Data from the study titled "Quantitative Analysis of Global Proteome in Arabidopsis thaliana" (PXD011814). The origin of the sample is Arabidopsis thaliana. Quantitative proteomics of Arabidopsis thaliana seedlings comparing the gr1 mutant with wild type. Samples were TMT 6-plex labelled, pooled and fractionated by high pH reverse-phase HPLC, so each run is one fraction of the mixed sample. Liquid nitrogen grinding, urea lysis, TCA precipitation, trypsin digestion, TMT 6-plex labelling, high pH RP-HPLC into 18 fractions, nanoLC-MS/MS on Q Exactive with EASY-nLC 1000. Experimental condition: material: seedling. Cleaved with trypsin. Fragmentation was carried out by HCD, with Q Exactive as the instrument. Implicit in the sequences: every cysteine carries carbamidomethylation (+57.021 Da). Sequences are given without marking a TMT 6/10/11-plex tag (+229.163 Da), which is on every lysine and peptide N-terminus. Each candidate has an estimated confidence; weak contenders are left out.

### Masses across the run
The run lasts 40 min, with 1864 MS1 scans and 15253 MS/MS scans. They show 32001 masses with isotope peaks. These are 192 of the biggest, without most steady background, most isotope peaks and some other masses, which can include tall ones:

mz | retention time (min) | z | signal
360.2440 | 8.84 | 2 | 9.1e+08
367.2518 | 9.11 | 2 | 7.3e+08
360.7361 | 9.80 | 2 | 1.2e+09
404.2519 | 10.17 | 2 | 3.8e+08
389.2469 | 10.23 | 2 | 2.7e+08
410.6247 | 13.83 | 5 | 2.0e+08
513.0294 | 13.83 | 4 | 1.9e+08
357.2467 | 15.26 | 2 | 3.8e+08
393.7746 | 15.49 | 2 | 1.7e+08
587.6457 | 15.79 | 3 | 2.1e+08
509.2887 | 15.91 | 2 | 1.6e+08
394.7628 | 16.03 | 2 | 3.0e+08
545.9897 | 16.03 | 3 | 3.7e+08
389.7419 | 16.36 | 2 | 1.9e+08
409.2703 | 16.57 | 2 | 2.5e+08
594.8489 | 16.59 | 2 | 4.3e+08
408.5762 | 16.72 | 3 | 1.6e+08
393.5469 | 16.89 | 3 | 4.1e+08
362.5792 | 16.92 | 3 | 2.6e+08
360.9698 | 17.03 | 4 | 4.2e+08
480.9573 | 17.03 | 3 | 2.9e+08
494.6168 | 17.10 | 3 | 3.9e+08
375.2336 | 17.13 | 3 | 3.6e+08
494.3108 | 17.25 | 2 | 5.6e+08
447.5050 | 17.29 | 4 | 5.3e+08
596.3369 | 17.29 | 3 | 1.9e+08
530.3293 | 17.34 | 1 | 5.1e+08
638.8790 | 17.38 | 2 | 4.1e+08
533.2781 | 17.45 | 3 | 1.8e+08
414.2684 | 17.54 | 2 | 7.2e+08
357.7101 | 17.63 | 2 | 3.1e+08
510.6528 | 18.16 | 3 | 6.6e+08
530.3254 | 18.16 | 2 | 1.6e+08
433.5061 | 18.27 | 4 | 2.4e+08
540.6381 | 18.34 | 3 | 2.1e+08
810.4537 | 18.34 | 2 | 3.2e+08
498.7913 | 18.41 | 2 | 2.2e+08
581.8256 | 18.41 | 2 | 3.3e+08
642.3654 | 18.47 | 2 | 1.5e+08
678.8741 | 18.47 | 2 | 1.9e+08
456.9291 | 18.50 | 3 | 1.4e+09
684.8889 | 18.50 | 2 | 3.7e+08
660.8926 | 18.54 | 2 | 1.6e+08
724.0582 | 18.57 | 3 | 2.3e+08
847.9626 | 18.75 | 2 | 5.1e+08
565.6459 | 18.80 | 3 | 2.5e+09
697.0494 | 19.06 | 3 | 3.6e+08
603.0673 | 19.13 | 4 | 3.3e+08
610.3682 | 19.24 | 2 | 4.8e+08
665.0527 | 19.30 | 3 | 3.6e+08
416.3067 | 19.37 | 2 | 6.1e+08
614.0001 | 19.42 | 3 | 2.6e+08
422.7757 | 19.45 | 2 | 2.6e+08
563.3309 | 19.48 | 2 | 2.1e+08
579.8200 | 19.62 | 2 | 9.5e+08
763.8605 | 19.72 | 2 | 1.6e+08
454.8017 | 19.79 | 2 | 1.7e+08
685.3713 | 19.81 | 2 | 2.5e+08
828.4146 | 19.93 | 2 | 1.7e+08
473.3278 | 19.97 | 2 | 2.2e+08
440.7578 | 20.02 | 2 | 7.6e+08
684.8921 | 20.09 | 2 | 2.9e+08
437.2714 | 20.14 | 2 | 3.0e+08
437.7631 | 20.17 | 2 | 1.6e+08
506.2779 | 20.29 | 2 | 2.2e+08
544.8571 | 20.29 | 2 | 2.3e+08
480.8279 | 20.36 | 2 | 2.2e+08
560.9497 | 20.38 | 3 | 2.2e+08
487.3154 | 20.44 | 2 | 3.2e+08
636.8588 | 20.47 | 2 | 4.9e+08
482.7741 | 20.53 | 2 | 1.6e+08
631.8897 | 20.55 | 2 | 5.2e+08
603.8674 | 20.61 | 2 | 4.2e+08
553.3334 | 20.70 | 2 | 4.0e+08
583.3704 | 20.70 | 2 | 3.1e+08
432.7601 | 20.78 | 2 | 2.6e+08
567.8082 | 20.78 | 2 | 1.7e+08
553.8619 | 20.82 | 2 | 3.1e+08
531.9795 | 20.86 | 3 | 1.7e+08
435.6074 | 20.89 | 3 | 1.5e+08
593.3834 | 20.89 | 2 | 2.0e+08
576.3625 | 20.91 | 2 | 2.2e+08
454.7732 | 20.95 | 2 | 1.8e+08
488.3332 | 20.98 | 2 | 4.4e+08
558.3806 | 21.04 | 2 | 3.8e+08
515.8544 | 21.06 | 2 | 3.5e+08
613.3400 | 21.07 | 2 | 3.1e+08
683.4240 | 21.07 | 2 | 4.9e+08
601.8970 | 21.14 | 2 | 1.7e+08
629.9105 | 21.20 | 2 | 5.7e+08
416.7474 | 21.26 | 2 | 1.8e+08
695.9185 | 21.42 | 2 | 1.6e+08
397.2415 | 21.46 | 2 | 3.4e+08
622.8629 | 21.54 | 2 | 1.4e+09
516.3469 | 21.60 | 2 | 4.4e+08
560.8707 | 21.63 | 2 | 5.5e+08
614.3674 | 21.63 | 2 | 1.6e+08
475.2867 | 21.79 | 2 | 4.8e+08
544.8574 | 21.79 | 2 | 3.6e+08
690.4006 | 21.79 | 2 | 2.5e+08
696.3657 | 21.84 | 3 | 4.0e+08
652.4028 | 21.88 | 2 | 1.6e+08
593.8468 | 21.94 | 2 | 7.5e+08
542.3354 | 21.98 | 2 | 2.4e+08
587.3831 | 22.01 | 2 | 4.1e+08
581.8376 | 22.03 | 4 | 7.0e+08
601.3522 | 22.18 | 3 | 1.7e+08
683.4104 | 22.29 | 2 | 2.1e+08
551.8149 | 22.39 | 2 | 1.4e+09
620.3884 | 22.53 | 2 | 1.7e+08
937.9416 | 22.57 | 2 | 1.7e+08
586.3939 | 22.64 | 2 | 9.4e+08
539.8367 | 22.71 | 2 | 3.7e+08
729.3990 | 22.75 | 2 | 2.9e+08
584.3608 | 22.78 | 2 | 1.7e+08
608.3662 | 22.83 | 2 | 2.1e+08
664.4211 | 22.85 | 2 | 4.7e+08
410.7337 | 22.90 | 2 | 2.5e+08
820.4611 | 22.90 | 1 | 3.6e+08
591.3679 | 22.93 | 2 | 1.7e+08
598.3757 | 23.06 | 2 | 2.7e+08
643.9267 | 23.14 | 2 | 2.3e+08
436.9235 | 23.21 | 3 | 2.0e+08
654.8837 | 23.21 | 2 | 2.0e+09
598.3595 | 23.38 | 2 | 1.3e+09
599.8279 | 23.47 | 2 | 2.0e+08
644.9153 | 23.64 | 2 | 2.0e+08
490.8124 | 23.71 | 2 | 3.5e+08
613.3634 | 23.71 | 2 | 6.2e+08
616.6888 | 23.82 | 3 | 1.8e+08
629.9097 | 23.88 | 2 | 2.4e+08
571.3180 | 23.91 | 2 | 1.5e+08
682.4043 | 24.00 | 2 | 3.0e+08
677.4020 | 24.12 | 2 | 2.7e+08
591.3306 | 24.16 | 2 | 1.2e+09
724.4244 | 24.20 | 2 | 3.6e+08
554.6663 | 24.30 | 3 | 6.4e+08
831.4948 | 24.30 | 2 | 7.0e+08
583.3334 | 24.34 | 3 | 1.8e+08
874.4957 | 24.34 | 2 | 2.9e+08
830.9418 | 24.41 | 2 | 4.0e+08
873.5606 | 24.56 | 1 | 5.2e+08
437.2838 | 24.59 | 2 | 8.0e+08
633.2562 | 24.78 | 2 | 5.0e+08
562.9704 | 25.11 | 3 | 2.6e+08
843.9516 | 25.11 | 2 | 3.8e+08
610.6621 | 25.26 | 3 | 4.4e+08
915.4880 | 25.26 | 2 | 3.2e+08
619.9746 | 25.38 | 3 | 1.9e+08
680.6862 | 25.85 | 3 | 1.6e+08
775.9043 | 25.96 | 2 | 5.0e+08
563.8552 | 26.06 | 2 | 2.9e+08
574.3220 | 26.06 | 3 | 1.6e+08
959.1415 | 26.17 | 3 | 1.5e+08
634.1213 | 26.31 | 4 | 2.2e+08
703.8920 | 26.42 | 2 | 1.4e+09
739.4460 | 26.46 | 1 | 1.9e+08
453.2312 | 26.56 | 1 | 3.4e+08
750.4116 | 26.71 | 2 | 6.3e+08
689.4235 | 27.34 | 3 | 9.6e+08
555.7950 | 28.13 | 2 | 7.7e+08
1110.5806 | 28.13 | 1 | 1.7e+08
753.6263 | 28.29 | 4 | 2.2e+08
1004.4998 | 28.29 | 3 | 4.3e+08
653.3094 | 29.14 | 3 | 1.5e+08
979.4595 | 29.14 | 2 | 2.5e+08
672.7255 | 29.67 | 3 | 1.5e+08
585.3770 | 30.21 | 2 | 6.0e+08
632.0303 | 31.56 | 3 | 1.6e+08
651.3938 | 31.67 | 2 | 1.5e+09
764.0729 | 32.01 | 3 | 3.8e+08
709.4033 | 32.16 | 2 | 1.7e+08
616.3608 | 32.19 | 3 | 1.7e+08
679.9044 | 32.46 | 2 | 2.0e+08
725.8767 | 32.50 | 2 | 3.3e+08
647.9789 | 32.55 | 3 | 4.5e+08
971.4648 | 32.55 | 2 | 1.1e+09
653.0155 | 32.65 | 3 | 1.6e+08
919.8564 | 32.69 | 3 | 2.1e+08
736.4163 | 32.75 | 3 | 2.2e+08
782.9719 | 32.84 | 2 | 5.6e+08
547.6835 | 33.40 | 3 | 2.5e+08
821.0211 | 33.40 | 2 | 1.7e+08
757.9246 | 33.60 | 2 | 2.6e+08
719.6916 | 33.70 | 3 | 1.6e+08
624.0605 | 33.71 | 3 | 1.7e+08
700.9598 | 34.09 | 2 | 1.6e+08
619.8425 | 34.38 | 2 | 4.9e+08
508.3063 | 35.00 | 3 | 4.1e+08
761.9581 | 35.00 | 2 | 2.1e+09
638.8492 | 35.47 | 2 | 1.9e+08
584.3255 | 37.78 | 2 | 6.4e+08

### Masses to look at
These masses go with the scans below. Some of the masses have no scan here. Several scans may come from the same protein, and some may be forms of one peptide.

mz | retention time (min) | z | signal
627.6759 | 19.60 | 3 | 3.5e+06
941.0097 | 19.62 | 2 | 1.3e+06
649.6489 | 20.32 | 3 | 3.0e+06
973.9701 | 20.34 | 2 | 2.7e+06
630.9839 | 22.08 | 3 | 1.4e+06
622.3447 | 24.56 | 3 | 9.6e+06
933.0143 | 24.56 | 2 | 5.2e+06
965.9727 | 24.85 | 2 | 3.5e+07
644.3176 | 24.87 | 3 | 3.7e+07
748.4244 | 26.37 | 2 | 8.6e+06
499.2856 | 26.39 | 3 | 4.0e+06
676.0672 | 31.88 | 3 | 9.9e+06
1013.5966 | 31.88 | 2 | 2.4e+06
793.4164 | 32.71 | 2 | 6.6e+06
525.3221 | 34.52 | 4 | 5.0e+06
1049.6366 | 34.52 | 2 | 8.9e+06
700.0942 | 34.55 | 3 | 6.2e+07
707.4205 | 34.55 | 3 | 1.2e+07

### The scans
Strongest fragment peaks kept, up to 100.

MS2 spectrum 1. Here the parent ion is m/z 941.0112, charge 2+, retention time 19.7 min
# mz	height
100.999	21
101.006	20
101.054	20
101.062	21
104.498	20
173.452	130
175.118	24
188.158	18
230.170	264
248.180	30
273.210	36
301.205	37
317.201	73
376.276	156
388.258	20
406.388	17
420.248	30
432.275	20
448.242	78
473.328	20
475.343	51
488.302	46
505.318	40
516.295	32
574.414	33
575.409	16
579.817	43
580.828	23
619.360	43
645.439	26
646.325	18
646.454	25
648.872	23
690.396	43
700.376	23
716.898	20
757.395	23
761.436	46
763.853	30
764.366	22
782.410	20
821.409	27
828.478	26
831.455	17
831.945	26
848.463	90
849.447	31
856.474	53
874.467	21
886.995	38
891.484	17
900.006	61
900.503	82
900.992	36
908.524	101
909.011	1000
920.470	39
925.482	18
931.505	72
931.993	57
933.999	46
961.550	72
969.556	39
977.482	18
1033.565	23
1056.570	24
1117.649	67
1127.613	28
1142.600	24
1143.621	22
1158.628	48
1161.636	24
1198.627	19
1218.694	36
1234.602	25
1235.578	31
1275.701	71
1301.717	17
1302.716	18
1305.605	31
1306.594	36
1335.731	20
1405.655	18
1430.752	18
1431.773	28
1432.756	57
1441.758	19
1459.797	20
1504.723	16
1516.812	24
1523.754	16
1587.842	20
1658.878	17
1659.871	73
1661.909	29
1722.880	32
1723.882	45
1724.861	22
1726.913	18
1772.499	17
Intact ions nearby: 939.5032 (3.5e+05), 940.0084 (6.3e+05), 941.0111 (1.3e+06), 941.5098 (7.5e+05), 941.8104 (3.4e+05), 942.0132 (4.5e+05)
Ions assigned:
376.276,y1
505.318,y2
619.360,y3
690.396,y4
761.436,y5
848.463,y6
961.550,y7
1117.649,y9
1218.694,y10
301.205,b1
516.295,b4
764.366,b6
821.409,b7
920.470,b8
1033.565,b9
831.455,y6-NH3
1301.717,y11-CH4SO
1459.797,y13-CH4SO
1516.812,y14-CH4SO
782.410,y14-NH3++
856.474,b8-CH4SO
969.556,b9-CH4SO
273.210,a1
488.302,a4
909.011,precursor-CH4SO++
931.993,precursor-H2O++
230.170,tag ion
1302.716,y11-CH4SO M+1
Best match: AGGTM[+15.9949]TGVLSAANEK
Est. probability: 99%
Runners-up: none
Source protein: 1-deoxy-D-xylulose 5-phosphate reductoisomerase, chloroplastic (DXR, Q9XFS9)

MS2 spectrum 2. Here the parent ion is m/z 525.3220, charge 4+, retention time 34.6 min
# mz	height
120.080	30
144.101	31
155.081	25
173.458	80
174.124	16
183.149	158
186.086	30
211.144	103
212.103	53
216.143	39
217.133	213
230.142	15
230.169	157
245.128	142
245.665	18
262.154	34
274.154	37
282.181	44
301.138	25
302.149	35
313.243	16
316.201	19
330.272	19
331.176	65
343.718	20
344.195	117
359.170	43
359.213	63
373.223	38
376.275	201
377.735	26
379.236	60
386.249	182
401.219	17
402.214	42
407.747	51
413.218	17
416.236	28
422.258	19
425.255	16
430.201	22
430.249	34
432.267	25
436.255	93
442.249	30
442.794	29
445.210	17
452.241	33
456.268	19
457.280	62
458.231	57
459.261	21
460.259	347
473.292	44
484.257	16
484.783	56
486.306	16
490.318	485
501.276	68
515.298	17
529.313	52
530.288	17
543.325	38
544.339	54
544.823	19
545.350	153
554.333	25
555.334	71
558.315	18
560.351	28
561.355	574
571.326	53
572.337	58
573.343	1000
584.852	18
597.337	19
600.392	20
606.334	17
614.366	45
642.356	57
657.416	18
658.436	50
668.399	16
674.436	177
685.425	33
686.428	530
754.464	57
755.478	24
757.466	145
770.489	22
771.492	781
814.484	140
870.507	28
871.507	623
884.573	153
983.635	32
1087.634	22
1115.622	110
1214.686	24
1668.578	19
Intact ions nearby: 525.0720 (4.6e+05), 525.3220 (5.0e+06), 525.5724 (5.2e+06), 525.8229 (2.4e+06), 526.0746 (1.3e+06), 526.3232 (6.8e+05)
Ions assigned:
376.275,y1
490.318,y2
245.665,y2++
561.355,y3
674.436,y4
771.492,y5
386.249,y5++
884.573,y6
442.794,y6++
983.635,y7
359.213,b1
460.259,b2
573.343,b3
686.428,b4
757.466,b5
814.484,b6
871.507,b7
1115.622,b9
1214.686,b10
473.292,y2-NH3
657.416,y4-NH3
754.464,y5-NH3
377.735,y5-NH3++
442.249,b2-H2O
555.334,b3-H2O
432.267,a2
545.350,a3
658.436,a4
1087.634,a9
155.081,int. GP
183.149,int. LP-CO
186.086,int. AN
211.144,int. LP
212.103,int. GGP
217.133,int. PF-CO
245.128,int. PF
282.181,int. PLA
302.149,int. GPF
344.195,int. PFV
359.170,int. GGPF
401.219,int. GPFV
457.280,int. PFVL
554.333,int. PFVLP
120.080,Imm-F
230.169,tag ion
Best match: ETLIAGGPFVLPLANK
Est. probability: 99%
Runners-up: none
Source protein: 1-deoxy-D-xylulose 5-phosphate reductoisomerase, chloroplastic (DXR, Q9XFS9)

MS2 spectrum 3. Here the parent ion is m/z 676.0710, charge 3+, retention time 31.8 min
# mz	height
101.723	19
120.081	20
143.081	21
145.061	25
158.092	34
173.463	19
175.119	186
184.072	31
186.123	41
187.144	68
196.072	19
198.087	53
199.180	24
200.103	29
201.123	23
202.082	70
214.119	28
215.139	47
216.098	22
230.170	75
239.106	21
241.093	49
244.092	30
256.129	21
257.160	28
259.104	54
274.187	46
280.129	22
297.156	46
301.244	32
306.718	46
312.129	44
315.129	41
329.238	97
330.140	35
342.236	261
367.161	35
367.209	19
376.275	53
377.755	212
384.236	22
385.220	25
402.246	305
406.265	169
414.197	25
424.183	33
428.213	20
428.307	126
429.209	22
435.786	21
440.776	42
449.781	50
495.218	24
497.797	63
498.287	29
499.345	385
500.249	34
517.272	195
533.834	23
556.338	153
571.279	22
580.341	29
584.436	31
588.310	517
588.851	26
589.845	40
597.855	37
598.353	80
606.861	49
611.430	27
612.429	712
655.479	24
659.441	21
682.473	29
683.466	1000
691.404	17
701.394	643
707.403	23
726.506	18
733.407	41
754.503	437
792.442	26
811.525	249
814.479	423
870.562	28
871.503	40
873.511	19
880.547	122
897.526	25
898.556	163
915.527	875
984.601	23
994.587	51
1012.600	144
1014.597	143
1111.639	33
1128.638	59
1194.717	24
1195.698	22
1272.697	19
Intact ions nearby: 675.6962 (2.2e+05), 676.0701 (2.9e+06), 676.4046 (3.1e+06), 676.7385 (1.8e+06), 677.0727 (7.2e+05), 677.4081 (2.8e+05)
Ions assigned:
175.119,y1
274.187,y2
402.246,y3
517.272,y4
588.310,y5
701.394,y6
814.479,y7
915.527,y8
1014.597,y9
1128.638,y10
1272.697,y12
329.238,b1
428.307,b2
499.345,b3
612.429,b4
683.466,b5
754.503,b6
811.525,b7
898.556,b8
1012.600,b9
158.092,y1-NH3
257.160,y2-NH3
384.236,y3-H2O
385.220,y3-NH3
500.249,y4-NH3
571.279,y5-NH3
880.547,b8-H2O
994.587,b9-H2O
1195.698,b11-NH3
301.244,a1
584.436,a4
726.506,a6
870.562,a8
984.601,a9
143.081,int. AA
145.061,int. GS
184.072,int. SN-H2O
186.123,int. NV-CO
187.144,int. TL-CO
198.087,int. AGS-H2O
200.103,int. AAG
201.123,int. VT
202.082,int. SN
214.119,int. NV
215.139,int. TL
216.098,int. AGS
241.093,int. GSN-H2O
244.092,int. DQ
259.104,int. GSN
315.129,int. ADQ
330.140,int. AGSN
414.197,int. ADQV
428.213,int. LADQ
230.170,tag ion
Best match: VVALAAGSNVTLLADQVR
Est. probability: 90%
Runners-up: none
Source protein: 1-deoxy-D-xylulose 5-phosphate reductoisomerase, chloroplastic (DXR, Q9XFS9)

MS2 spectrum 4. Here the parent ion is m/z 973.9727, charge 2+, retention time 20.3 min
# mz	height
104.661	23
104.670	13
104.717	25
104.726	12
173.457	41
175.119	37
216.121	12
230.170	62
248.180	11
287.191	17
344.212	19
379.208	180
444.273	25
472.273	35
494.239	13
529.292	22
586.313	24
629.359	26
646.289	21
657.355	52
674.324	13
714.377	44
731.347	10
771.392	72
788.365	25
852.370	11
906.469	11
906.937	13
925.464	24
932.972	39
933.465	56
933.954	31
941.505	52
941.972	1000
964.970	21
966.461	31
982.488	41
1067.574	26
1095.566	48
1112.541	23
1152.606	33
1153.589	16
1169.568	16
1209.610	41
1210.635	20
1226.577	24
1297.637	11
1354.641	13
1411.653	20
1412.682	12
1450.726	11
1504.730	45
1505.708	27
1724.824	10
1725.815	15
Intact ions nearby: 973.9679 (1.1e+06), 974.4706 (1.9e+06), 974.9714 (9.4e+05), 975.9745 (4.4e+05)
Ions assigned:
175.119,y1
379.208,y3
494.239,y4
852.370,y8
287.191,b1
344.212,b2
472.273,b3
529.292,b4
586.313,b5
657.355,b6
714.377,b7
771.392,b8
925.464,b10
982.488,b11
1095.566,b12
1152.606,b13
1209.610,b14
674.324,y6-CH4SO
731.347,y7-CH4SO
788.365,y8-CH4SO
1112.541,y12-CH4SO
1169.568,y13-CH4SO
1354.641,y16-CH4SO
1504.730,b17-CH4SO
444.273,a3
629.359,a6
1067.574,a12
941.972,precursor-CH4SO++
964.970,precursor-H2O++
230.170,tag ion
Best match: GGQGGAGGPGGLGGPM[+15.9949]DFGR
Est. probability: 99%
Runners-up: none
Source protein: ATP-dependent zinc metalloprotease FTSH 5, chloroplastic (FTSH5, Q9FH02)

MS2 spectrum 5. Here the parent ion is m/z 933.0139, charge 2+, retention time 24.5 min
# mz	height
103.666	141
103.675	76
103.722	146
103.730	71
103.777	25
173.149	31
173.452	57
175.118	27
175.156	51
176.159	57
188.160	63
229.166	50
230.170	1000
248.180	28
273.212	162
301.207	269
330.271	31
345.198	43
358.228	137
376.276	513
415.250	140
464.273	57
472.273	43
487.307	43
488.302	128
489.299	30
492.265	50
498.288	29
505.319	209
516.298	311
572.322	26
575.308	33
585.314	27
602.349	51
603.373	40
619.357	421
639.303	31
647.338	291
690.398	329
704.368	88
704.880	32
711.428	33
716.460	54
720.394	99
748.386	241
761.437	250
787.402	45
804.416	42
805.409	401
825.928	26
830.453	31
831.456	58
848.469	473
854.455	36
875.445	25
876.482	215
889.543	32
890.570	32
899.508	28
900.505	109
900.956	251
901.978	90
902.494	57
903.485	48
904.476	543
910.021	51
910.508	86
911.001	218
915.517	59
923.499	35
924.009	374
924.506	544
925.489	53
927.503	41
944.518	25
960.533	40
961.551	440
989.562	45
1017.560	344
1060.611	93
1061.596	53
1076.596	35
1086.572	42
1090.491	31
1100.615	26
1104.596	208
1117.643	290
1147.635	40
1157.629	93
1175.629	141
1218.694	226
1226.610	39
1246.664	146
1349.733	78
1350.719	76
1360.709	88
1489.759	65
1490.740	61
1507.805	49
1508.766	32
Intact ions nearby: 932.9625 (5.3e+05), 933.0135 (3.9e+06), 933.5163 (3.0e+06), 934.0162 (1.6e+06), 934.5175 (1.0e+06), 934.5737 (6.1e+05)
Against scan 1, the neutral mass is about 15.99 Da lighter. The peaks in common include that scan's y2, y3, y4, y5, y6, y7, y9 and y10. Shifted by that mass: that scan's b6 to 748.386, b7 to 805.409, b8 to 904.476, b9 to 1017.560.
Ions assigned:
376.276,y1
505.319,y2
619.357,y3
690.398,y4
761.437,y5
848.469,y6
961.551,y7
1060.611,y8
1117.643,y9
1218.694,y10
1349.733,y11
1507.805,y13
301.207,b1
358.228,b2
415.250,b3
516.298,b4
647.338,b5
748.386,b6
805.409,b7
904.476,b8
1017.560,b9
1104.596,b10
1175.629,b11
1246.664,b12
1360.709,b13
1489.759,b14
487.307,y2-H2O
830.453,y6-H2O
944.518,y7-NH3
472.273,y7-H2O++
1100.615,y9-NH3
498.288,b4-H2O
787.402,b7-H2O
1086.572,b10-H2O
1157.629,b11-H2O
273.212,a1
488.302,a4
720.394,a6
876.482,a8
989.562,a9
1076.596,a10
1147.635,a11
924.009,precursor-H2O++
924.506,precursor-NH3++
230.170,tag ion
Best match: AGGTMTGVLSAANEK
Est. probability: 99%
Runners-up: none
Source protein: 1-deoxy-D-xylulose 5-phosphate reductoisomerase, chloroplastic (DXR, Q9XFS9)

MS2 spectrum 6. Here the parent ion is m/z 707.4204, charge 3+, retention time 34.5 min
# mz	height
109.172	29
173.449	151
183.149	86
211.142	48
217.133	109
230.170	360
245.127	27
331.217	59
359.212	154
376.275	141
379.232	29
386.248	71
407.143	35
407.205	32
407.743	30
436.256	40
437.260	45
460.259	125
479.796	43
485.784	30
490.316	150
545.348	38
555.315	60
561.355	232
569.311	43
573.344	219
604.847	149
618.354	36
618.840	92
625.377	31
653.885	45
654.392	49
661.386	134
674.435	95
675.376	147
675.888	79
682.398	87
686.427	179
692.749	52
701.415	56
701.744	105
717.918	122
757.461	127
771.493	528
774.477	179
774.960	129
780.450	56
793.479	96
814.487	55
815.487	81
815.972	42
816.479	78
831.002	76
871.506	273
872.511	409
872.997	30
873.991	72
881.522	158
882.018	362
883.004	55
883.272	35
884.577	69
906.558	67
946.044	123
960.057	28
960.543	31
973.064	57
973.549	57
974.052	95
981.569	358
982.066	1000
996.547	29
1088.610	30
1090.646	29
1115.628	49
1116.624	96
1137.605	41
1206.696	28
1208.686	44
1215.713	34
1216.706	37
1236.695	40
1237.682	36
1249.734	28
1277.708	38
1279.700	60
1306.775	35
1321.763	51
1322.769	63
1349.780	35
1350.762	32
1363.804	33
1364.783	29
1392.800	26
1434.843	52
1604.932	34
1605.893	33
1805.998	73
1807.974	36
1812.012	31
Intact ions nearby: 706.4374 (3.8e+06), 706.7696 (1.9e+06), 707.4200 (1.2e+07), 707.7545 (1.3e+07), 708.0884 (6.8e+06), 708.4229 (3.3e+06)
Ions assigned: nothing assigned
Best match: no reliable match

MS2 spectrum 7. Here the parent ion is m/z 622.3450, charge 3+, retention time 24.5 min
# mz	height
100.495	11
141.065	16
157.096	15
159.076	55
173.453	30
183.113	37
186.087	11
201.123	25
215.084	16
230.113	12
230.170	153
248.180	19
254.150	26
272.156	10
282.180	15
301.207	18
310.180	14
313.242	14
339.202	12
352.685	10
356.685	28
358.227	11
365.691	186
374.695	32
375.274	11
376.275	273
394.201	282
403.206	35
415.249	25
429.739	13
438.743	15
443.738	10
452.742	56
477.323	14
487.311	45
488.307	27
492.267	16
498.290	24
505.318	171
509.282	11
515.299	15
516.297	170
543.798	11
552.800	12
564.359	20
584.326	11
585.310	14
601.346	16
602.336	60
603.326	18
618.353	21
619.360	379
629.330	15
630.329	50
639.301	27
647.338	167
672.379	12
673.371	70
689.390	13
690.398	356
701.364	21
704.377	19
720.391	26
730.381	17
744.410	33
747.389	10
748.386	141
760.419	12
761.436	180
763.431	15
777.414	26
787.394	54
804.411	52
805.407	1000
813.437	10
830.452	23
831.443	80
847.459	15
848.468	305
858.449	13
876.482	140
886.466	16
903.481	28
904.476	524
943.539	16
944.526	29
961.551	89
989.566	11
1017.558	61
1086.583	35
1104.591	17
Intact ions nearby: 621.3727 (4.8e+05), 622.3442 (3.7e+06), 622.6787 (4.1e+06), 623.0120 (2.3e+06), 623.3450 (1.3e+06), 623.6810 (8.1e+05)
The same neutral mass as scan 5, in a different charge state and at about the same time. The peaks in common include that scan's b10, y1, y2, y3, y4, y5, y6 and y7.
Ions assigned:
376.275,y1
505.318,y2
619.360,y3
310.180,y3++
690.398,y4
761.436,y5
848.468,y6
961.551,y7
301.207,b1
358.227,b2
415.249,b3
516.297,b4
647.338,b5
748.386,b6
805.407,b7
904.476,b8
1017.558,b9
1104.591,b10
487.311,y2-H2O
601.346,y3-H2O
602.336,y3-NH3
673.371,y4-NH3
744.410,y5-NH3
830.452,y6-H2O
831.443,y6-NH3
943.539,y7-H2O
944.526,y7-NH3
498.290,b4-H2O
629.330,b5-H2O
730.381,b6-H2O
787.394,b7-H2O
886.466,b8-H2O
1086.583,b10-H2O
720.391,a6
777.414,a7
876.482,a8
989.566,a9
141.065,int. GT-H2O
157.096,int. GV
159.076,int. GT
183.113,int. LS-H2O
186.087,int. AN
201.123,int. LS
230.113,int. SAA
230.170,tag ion
Best match: AGGTMTGVLSAANEK
Est. probability: 99%
Runners-up: none
Source protein: 1-deoxy-D-xylulose 5-phosphate reductoisomerase, chloroplastic (DXR, Q9XFS9)

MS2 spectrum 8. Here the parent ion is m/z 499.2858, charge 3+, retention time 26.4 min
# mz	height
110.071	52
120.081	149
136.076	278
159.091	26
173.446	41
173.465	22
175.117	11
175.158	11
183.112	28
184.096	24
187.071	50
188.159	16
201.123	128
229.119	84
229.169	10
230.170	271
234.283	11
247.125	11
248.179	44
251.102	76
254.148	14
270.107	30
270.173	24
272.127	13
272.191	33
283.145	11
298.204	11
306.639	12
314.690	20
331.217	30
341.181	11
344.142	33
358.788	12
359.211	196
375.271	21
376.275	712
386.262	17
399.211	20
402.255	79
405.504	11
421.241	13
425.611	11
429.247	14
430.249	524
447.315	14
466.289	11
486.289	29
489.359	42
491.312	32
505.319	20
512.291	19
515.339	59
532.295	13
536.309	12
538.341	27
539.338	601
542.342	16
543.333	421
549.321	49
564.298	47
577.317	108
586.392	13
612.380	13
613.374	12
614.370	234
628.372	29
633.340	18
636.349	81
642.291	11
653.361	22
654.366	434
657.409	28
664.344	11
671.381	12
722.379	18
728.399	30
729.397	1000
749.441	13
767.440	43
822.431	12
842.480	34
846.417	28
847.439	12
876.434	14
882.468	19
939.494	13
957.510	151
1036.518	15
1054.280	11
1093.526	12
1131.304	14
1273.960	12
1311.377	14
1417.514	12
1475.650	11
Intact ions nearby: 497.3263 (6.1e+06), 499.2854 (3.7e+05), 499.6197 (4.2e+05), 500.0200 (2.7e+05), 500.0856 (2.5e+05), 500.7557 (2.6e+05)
Ions assigned:
376.275,y1
539.338,y2
270.173,y2++
654.366,y3
882.468,y5
359.211,b1
430.249,b2
543.333,b3
614.370,b4
729.397,b5
842.480,b6
957.510,b7
636.349,y3-H2O
749.441,y4-H2O
939.494,b7-H2O
331.217,a1
402.255,a2
515.339,a3
187.071,int. AD
201.123,int. DL-CO
229.119,int. DL
344.142,int. DLD
136.076,Imm-Y
230.170,tag ion
Best match: EALADLDYK
Est. probability: 99%
Runners-up: none
Source protein: 1-deoxy-D-xylulose 5-phosphate reductoisomerase, chloroplastic (DXR, Q9XFS9)

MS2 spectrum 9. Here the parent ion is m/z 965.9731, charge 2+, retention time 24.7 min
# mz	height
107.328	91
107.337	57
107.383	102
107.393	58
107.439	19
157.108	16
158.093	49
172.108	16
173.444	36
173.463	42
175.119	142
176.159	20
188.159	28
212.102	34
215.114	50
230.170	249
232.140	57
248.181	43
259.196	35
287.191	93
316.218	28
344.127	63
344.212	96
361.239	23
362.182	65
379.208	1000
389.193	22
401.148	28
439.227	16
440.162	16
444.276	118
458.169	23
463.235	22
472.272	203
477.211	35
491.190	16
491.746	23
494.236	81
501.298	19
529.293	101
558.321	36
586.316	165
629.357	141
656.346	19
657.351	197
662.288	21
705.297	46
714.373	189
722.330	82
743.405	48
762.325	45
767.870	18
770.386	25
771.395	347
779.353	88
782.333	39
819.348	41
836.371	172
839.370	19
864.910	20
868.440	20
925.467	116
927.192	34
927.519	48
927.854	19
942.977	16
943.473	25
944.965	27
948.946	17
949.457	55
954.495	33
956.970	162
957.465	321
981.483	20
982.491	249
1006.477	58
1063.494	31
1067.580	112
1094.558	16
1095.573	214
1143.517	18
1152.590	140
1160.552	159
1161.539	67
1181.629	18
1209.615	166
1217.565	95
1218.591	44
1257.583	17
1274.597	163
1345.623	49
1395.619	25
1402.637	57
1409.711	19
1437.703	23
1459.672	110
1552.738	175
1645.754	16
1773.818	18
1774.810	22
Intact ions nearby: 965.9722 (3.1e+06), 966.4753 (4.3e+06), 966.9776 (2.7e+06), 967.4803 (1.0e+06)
Against scan 4, the neutral mass is about 16.00 Da lighter. Recurring here: that scan's b10, b11, b12, b13, b14, y1, y3 and y4. Shifted by that mass: that scan's y8 to 836.371.
Ions assigned:
175.119,y1
232.140,y2
379.208,y3
494.236,y4
722.330,y6
779.353,y7
836.371,y8
949.457,y9
1006.477,y10
1063.494,y11
1160.552,y12
1217.565,y13
1274.597,y14
1345.623,y15
1402.637,y16
1459.672,y17
287.191,b1
344.212,b2
472.272,b3
529.293,b4
586.316,b5
657.351,b6
714.373,b7
771.395,b8
868.440,b9
925.467,b10
982.491,b11
1095.573,b12
1152.590,b13
1209.615,b14
1437.703,b16
1552.738,b17
157.108,y1-H2O
158.093,y1-NH3
215.114,y2-NH3
362.182,y3-NH3
477.211,y4-NH3
705.297,y6-NH3
762.325,y7-NH3
819.348,y8-NH3
1143.517,y12-NH3
259.196,a1
316.218,a2
444.276,a3
501.298,a4
558.321,a5
629.357,a6
954.495,a11
1067.580,a12
1181.629,a14
1409.711,a16
956.970,precursor-H2O++
957.465,precursor-NH3++
212.102,int. GGP
344.127,int. PMD
401.148,int. GPMD
439.227,int. PGGLGG
230.170,tag ion
Best match: GGQGGAGGPGGLGGPMDFGR
Est. probability: 99%
Runners-up: none
Source protein: ATP-dependent zinc metalloprotease FTSH 5, chloroplastic (FTSH5, Q9FH02)

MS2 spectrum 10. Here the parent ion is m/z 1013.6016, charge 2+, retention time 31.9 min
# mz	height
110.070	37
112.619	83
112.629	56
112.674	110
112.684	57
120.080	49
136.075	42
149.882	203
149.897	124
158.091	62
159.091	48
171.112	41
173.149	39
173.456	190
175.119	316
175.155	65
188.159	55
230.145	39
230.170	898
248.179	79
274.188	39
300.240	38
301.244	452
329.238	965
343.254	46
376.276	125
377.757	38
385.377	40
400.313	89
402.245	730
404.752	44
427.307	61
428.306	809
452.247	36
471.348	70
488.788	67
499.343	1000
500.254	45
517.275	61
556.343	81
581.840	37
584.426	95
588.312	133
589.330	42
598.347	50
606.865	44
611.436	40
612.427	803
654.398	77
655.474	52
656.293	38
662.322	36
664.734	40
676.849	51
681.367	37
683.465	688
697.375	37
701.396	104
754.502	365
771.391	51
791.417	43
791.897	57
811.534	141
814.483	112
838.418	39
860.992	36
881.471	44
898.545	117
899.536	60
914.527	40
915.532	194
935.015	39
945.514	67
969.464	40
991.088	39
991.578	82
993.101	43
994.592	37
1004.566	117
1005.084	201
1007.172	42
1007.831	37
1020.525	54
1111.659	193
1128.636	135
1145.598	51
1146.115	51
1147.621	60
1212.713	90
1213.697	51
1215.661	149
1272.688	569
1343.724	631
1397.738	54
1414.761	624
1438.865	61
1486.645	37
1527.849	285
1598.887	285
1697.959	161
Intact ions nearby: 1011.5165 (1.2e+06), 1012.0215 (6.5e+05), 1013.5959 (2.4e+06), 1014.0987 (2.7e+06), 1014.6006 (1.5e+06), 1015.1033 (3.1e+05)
The same neutral mass as scan 3, in a different charge state and at about the same time. The peaks in common include that scan's y3, y4, y5, y6, y7, y8, y10 and y12.
Ions assigned:
175.119,y1
274.188,y2
402.245,y3
517.275,y4
588.312,y5
701.396,y6
814.483,y7
915.532,y8
1128.636,y10
1215.661,y11
1272.688,y12
1343.724,y13
1414.761,y14
1527.849,y15
1598.887,y16
1697.959,y17
329.238,b1
428.306,b2
499.343,b3
612.427,b4
683.465,b5
754.502,b6
898.545,b8
1111.659,b10
1212.713,b11
1438.865,b13
158.091,y1-NH3
1397.738,y14-NH3
994.592,b9-H2O
301.244,a1
400.313,a2
471.348,a3
655.474,a5
1005.084,precursor-NH3++
171.112,int. VA
230.170,tag ion
Best match: VVALAAGSNVTLLADQVR
Est. probability: 90%
Runners-up: none
Source protein: 1-deoxy-D-xylulose 5-phosphate reductoisomerase, chloroplastic (DXR, Q9XFS9)

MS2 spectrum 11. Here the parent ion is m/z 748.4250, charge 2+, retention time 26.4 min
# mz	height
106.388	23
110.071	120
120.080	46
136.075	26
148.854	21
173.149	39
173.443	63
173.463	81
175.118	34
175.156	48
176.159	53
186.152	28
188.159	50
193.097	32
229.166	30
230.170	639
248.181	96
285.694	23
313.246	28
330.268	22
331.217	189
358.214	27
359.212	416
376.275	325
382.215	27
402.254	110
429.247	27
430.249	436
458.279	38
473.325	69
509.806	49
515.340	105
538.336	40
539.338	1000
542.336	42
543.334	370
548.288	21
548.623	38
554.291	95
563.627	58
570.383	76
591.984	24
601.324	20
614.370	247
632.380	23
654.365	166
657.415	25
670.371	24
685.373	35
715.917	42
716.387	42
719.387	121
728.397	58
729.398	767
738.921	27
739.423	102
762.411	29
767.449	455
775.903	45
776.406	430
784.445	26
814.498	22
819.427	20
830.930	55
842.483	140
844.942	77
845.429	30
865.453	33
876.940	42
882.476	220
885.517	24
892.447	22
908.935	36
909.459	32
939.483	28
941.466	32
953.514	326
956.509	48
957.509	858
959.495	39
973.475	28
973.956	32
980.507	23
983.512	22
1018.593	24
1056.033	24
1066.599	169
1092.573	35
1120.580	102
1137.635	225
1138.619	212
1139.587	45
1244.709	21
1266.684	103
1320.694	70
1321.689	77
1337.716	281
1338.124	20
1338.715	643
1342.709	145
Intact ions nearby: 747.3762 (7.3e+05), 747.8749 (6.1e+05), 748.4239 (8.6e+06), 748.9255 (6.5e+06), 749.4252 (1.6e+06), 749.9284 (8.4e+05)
Same neutral mass as scan 8, at another charge and at about the same time. Shared peaks include that scan's b4, b5, b6, b7, y1, y2, y3 and y5.
Ions assigned:
376.275,y1
539.338,y2
654.365,y3
767.449,y4
882.476,y5
953.514,y6
1066.599,y7
1137.635,y8
359.212,b1
430.249,b2
543.334,b3
614.370,b4
729.398,b5
842.483,b6
957.509,b7
1120.580,b8
865.453,y5-NH3
331.217,a1
402.254,a2
515.340,a3
1092.573,a8
739.423,precursor-H2O++
136.075,Imm-Y
230.170,tag ion
Best match: EALADLDYK
Est. probability: 99%
Runners-up: none
Source protein: 1-deoxy-D-xylulose 5-phosphate reductoisomerase, chloroplastic (DXR, Q9XFS9)

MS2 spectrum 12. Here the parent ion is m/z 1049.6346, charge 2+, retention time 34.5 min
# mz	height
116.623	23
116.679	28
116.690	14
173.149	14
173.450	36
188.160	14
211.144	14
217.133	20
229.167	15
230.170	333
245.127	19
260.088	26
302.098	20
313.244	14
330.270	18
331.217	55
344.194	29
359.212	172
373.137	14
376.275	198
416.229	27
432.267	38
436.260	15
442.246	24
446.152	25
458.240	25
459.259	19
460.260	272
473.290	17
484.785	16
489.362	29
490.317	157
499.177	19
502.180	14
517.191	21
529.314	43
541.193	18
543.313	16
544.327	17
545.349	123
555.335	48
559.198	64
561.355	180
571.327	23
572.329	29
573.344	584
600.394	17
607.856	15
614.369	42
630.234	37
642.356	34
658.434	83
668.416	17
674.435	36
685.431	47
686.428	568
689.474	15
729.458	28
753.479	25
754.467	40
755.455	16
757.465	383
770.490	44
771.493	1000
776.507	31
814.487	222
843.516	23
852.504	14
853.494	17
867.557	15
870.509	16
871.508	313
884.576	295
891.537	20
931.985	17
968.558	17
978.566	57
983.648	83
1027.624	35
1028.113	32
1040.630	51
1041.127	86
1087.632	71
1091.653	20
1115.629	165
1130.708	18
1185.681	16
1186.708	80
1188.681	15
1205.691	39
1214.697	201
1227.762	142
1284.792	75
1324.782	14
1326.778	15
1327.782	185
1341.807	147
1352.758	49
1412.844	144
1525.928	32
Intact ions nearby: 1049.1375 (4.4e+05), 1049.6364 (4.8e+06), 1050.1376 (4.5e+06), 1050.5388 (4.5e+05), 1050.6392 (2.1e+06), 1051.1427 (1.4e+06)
The same neutral mass as scan 2, at another charge and at about the same time. Shared peaks include scan 2's b10, y1, y2, y3, y4, y5, y6 and y7.
Ions assigned:
376.275,y1
490.317,y2
561.355,y3
674.435,y4
771.493,y5
884.576,y6
983.648,y7
1130.708,y8
1227.762,y9
1284.792,y10
1341.807,y11
1412.844,y12
1525.928,y13
359.212,b1
460.260,b2
573.344,b3
686.428,b4
757.465,b5
814.487,b6
871.508,b7
968.558,b8
1115.629,b9
1214.697,b10
1327.782,b11
473.290,y2-NH3
544.327,y3-NH3
754.467,y5-NH3
867.557,y6-NH3
1324.782,y11-NH3
442.246,b2-H2O
555.335,b3-H2O
668.416,b4-H2O
853.494,b7-H2O
331.217,a1
432.267,a2
545.349,a3
658.434,a4
843.516,a7
1087.632,a9
1186.708,a10
1040.630,precursor-H2O++
1041.127,precursor-NH3++
211.144,int. LP
217.133,int. PF-CO
245.127,int. PF
344.194,int. PFV
230.170,tag ion
Best match: ETLIAGGPFVLPLANK
Est. probability: 99%
Runners-up: none
Source protein: 1-deoxy-D-xylulose 5-phosphate reductoisomerase, chloroplastic (DXR, Q9XFS9)

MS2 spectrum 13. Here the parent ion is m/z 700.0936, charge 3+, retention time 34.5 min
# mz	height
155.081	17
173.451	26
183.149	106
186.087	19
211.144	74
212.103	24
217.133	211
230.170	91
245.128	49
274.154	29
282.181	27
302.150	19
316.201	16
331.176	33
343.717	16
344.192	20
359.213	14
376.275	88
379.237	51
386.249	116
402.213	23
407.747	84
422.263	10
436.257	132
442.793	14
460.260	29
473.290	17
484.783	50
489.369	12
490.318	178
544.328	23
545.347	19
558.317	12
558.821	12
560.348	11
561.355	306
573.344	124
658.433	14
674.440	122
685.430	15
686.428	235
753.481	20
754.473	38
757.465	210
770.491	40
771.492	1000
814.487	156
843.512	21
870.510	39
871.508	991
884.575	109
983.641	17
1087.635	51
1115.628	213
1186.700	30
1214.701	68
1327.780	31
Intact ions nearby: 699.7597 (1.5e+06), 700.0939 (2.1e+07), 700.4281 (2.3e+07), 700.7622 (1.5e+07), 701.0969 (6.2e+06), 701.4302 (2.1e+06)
The same neutral mass as scan 2, in a different charge state and at about the same time. Shared peaks include scan 2's y2, y3, y4, y5, y5++, y6, y6++ and y7.
Ions assigned:
376.275,y1
490.318,y2
561.355,y3
674.440,y4
771.492,y5
386.249,y5++
884.575,y6
442.793,y6++
983.641,y7
359.213,b1
460.260,b2
573.344,b3
686.428,b4
757.465,b5
814.487,b6
871.508,b7
1115.628,b9
1214.701,b10
1327.780,b11
473.290,y2-NH3
544.328,y3-NH3
545.347,a3
658.433,a4
843.512,a7
1087.635,a9
1186.700,a10
155.081,int. GP
183.149,int. LP-CO
186.087,int. AN
211.144,int. LP
212.103,int. GGP
217.133,int. PF-CO
245.128,int. PF
282.181,int. PLA
302.150,int. GPF
230.170,tag ion
Best match: ETLIAGGPFVLPLANK
Est. probability: 99%
Runners-up: none
Source protein: 1-deoxy-D-xylulose 5-phosphate reductoisomerase, chloroplastic (DXR, Q9XFS9)

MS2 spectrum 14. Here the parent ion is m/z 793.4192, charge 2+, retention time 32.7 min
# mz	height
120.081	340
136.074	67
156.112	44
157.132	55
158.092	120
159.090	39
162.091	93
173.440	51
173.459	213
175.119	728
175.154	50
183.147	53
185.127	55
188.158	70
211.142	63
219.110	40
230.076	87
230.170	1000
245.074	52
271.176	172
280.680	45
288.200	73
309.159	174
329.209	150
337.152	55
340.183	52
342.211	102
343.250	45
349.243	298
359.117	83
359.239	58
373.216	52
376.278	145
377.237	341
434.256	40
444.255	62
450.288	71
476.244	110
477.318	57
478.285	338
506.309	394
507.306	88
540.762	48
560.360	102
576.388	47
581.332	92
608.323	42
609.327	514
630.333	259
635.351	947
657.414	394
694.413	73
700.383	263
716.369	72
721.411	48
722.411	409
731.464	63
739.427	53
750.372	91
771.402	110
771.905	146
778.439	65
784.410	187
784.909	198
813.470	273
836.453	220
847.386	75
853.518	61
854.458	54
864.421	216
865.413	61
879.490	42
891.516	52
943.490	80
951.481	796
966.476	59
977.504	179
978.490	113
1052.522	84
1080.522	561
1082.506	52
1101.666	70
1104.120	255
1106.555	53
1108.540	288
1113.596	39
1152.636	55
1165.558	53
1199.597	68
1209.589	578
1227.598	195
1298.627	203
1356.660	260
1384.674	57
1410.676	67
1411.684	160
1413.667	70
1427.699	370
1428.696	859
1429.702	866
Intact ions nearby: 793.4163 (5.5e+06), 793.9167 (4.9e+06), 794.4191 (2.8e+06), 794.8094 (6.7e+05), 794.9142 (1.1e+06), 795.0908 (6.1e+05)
Ions assigned:
175.119,y1
288.200,y2
359.239,y3
506.309,y4
635.351,y5
750.372,y6
864.421,y7
977.504,y8
1108.540,y9
1209.589,y10
377.237,b1
478.285,b2
609.327,b3
722.411,b4
836.453,b5
951.481,b6
1080.522,b7
1227.598,b8
1298.627,b9
158.092,y1-NH3
271.176,y2-NH3
342.211,y3-NH3
847.386,y7-NH3
349.243,a1
450.288,a2
581.332,a3
694.413,a4
1052.522,a7
1199.597,a8
784.410,precursor-H2O++
784.909,precursor-NH3++
157.132,int. AL-CO
185.127,int. AL
230.076,int. ND
359.117,int. NDE
120.081,Imm-F
230.170,tag ion
Best match: FTMINDEFALR
Est. probability: 99%
Runners-up: none
Source protein: Rhodanese-like domain-containing protein 10 (STR10, Q9SR92)
Looks chimeric with: GLANDLPLELTGTPVPPSK (3+), giving y1 376.278, y3 560.360, y4 657.414, b5 700.383, b6 813.470

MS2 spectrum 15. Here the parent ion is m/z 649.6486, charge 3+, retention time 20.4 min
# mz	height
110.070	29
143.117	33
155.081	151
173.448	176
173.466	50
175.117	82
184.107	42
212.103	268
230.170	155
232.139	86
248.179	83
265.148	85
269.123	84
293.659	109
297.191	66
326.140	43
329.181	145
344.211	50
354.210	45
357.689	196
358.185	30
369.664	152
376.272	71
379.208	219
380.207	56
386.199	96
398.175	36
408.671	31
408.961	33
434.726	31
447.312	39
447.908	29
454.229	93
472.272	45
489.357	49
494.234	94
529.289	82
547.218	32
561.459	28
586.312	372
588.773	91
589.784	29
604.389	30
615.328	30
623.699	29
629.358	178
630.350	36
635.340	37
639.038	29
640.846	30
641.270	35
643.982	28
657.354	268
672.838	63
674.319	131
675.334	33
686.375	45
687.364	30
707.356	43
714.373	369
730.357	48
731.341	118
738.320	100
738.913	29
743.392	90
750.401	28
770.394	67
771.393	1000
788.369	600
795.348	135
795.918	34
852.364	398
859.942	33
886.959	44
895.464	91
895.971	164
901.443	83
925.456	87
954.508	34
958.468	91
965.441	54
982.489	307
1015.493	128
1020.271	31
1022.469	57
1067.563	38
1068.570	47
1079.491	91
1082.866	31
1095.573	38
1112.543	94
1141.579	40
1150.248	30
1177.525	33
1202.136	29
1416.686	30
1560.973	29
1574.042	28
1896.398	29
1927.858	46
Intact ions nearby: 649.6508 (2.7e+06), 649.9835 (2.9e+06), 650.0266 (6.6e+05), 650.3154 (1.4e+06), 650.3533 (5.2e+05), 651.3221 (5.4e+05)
Same neutral mass as scan 4, in a different charge state and at about the same time. The peaks in common include scan 4's b8, b10, b11, b12, y1, y3, y4 and y8.
Ions assigned:
175.117,y1
232.139,y2
379.208,y3
494.234,y4
641.270,y5
738.320,y6
369.664,y6++
795.348,y7
398.175,y7++
852.364,y8
965.441,y9
1022.469,y10
1079.491,y11
588.773,y12++
344.211,b2
472.272,b3
529.289,b4
586.312,b5
657.354,b6
714.373,b7
771.393,b8
925.456,b10
982.489,b11
1095.573,b12
674.319,y6-CH4SO
731.341,y7-CH4SO
788.369,y8-CH4SO
958.468,y10-CH4SO
1015.493,y11-CH4SO
1112.543,y12-CH4SO
629.358,a6
686.375,a7
743.392,a8
155.081,int. GP
212.103,int. GGP
269.123,int. GGPG
230.170,tag ion
Best match: GGQGGAGGPGGLGGPM[+15.9949]DFGR
Est. probability: 99%
Runners-up: none
Source protein: ATP-dependent zinc metalloprotease FTSH 5, chloroplastic (FTSH5, Q9FH02)

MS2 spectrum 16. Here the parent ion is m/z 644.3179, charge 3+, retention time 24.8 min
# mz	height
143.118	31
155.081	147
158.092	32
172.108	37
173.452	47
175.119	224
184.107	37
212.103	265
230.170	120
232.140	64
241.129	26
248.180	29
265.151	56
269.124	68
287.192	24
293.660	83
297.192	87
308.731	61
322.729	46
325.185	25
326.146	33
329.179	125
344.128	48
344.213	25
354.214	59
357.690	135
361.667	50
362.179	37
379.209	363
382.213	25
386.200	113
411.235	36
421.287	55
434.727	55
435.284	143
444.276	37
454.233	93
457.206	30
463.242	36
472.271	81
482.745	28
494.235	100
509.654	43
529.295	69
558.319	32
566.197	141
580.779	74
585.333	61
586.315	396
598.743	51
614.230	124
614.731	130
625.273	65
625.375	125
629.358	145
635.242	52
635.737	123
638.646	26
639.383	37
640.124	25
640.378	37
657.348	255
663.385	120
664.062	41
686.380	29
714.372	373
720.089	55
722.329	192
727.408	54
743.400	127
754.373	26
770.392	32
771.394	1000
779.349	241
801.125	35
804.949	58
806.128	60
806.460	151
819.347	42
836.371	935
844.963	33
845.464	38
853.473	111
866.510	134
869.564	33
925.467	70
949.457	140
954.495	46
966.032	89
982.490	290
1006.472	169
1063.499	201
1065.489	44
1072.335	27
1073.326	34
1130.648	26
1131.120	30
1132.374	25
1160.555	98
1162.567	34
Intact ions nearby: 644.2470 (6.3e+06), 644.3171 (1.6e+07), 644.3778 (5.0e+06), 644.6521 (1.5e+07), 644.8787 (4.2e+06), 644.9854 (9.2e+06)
The same neutral mass as scan 9, in a different charge state and at about the same time. Recurring here: scan 9's y4, y6, y7, y8, y9, y10, y11 and y12.
Ions assigned:
175.119,y1
232.140,y2
379.209,y3
494.235,y4
625.273,y5
722.329,y6
361.667,y6++
779.349,y7
836.371,y8
949.457,y9
1006.472,y10
1063.499,y11
1160.555,y12
580.779,y12++
287.192,b1
344.213,b2
472.271,b3
529.295,b4
586.315,b5
657.348,b6
714.372,b7
771.394,b8
925.467,b10
982.490,b11
158.092,y1-NH3
362.179,y3-NH3
819.347,y8-NH3
754.373,b8-NH3
444.276,a3
558.319,a5
629.358,a6
686.380,a7
743.400,a8
954.495,a11
638.646,precursor-NH3+++
155.081,int. GP
212.103,int. GGP
269.124,int. GGPG
325.185,int. PGGL
344.128,int. PMD
230.170,tag ion
Best match: GGQGGAGGPGGLGGPMDFGR
Est. probability: 99%
Runners-up: none
Source protein: ATP-dependent zinc metalloprotease FTSH 5, chloroplastic (FTSH5, Q9FH02)

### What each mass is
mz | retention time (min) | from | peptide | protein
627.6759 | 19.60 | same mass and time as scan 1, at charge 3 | AGGTM[+15.9949]TGVLSAANEK | DXR
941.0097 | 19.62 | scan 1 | AGGTM[+15.9949]TGVLSAANEK | DXR
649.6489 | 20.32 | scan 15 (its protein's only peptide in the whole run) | GGQGGAGGPGGLGGPM[+15.9949]DFGR | FTSH5 (rests on one peptide)
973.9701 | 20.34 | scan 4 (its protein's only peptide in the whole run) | GGQGGAGGPGGLGGPM[+15.9949]DFGR | FTSH5 (rests on one peptide)
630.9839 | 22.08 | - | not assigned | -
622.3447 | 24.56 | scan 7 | AGGTMTGVLSAANEK | DXR
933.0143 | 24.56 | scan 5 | AGGTMTGVLSAANEK | DXR
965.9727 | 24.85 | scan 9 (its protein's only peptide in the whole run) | GGQGGAGGPGGLGGPMDFGR | FTSH5 (rests on one peptide)
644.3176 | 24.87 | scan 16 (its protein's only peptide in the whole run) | GGQGGAGGPGGLGGPMDFGR | FTSH5 (rests on one peptide)
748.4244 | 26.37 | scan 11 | EALADLDYK | DXR
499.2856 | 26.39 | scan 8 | EALADLDYK | DXR
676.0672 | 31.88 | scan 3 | VVALAAGSNVTLLADQVR | DXR
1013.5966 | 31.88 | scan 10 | VVALAAGSNVTLLADQVR | DXR
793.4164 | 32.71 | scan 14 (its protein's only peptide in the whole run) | FTMINDEFALR | STR10 (rests on one peptide)
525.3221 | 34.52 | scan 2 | ETLIAGGPFVLPLANK | DXR
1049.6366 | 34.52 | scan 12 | ETLIAGGPFVLPLANK | DXR
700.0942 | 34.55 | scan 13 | ETLIAGGPFVLPLANK | DXR
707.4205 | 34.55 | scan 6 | not assigned | -

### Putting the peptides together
- Scans 1, 2, 3, 5, 7, 8, 10, 11, 12 and 13: 4 peptides of 1-deoxy-D-xylulose 5-phosphate reductoisomerase, chloroplastic (DXR, Q9XFS9). These scans cover residues 109-126, 146-154, 205-220 and 399-413 of its 477 residues.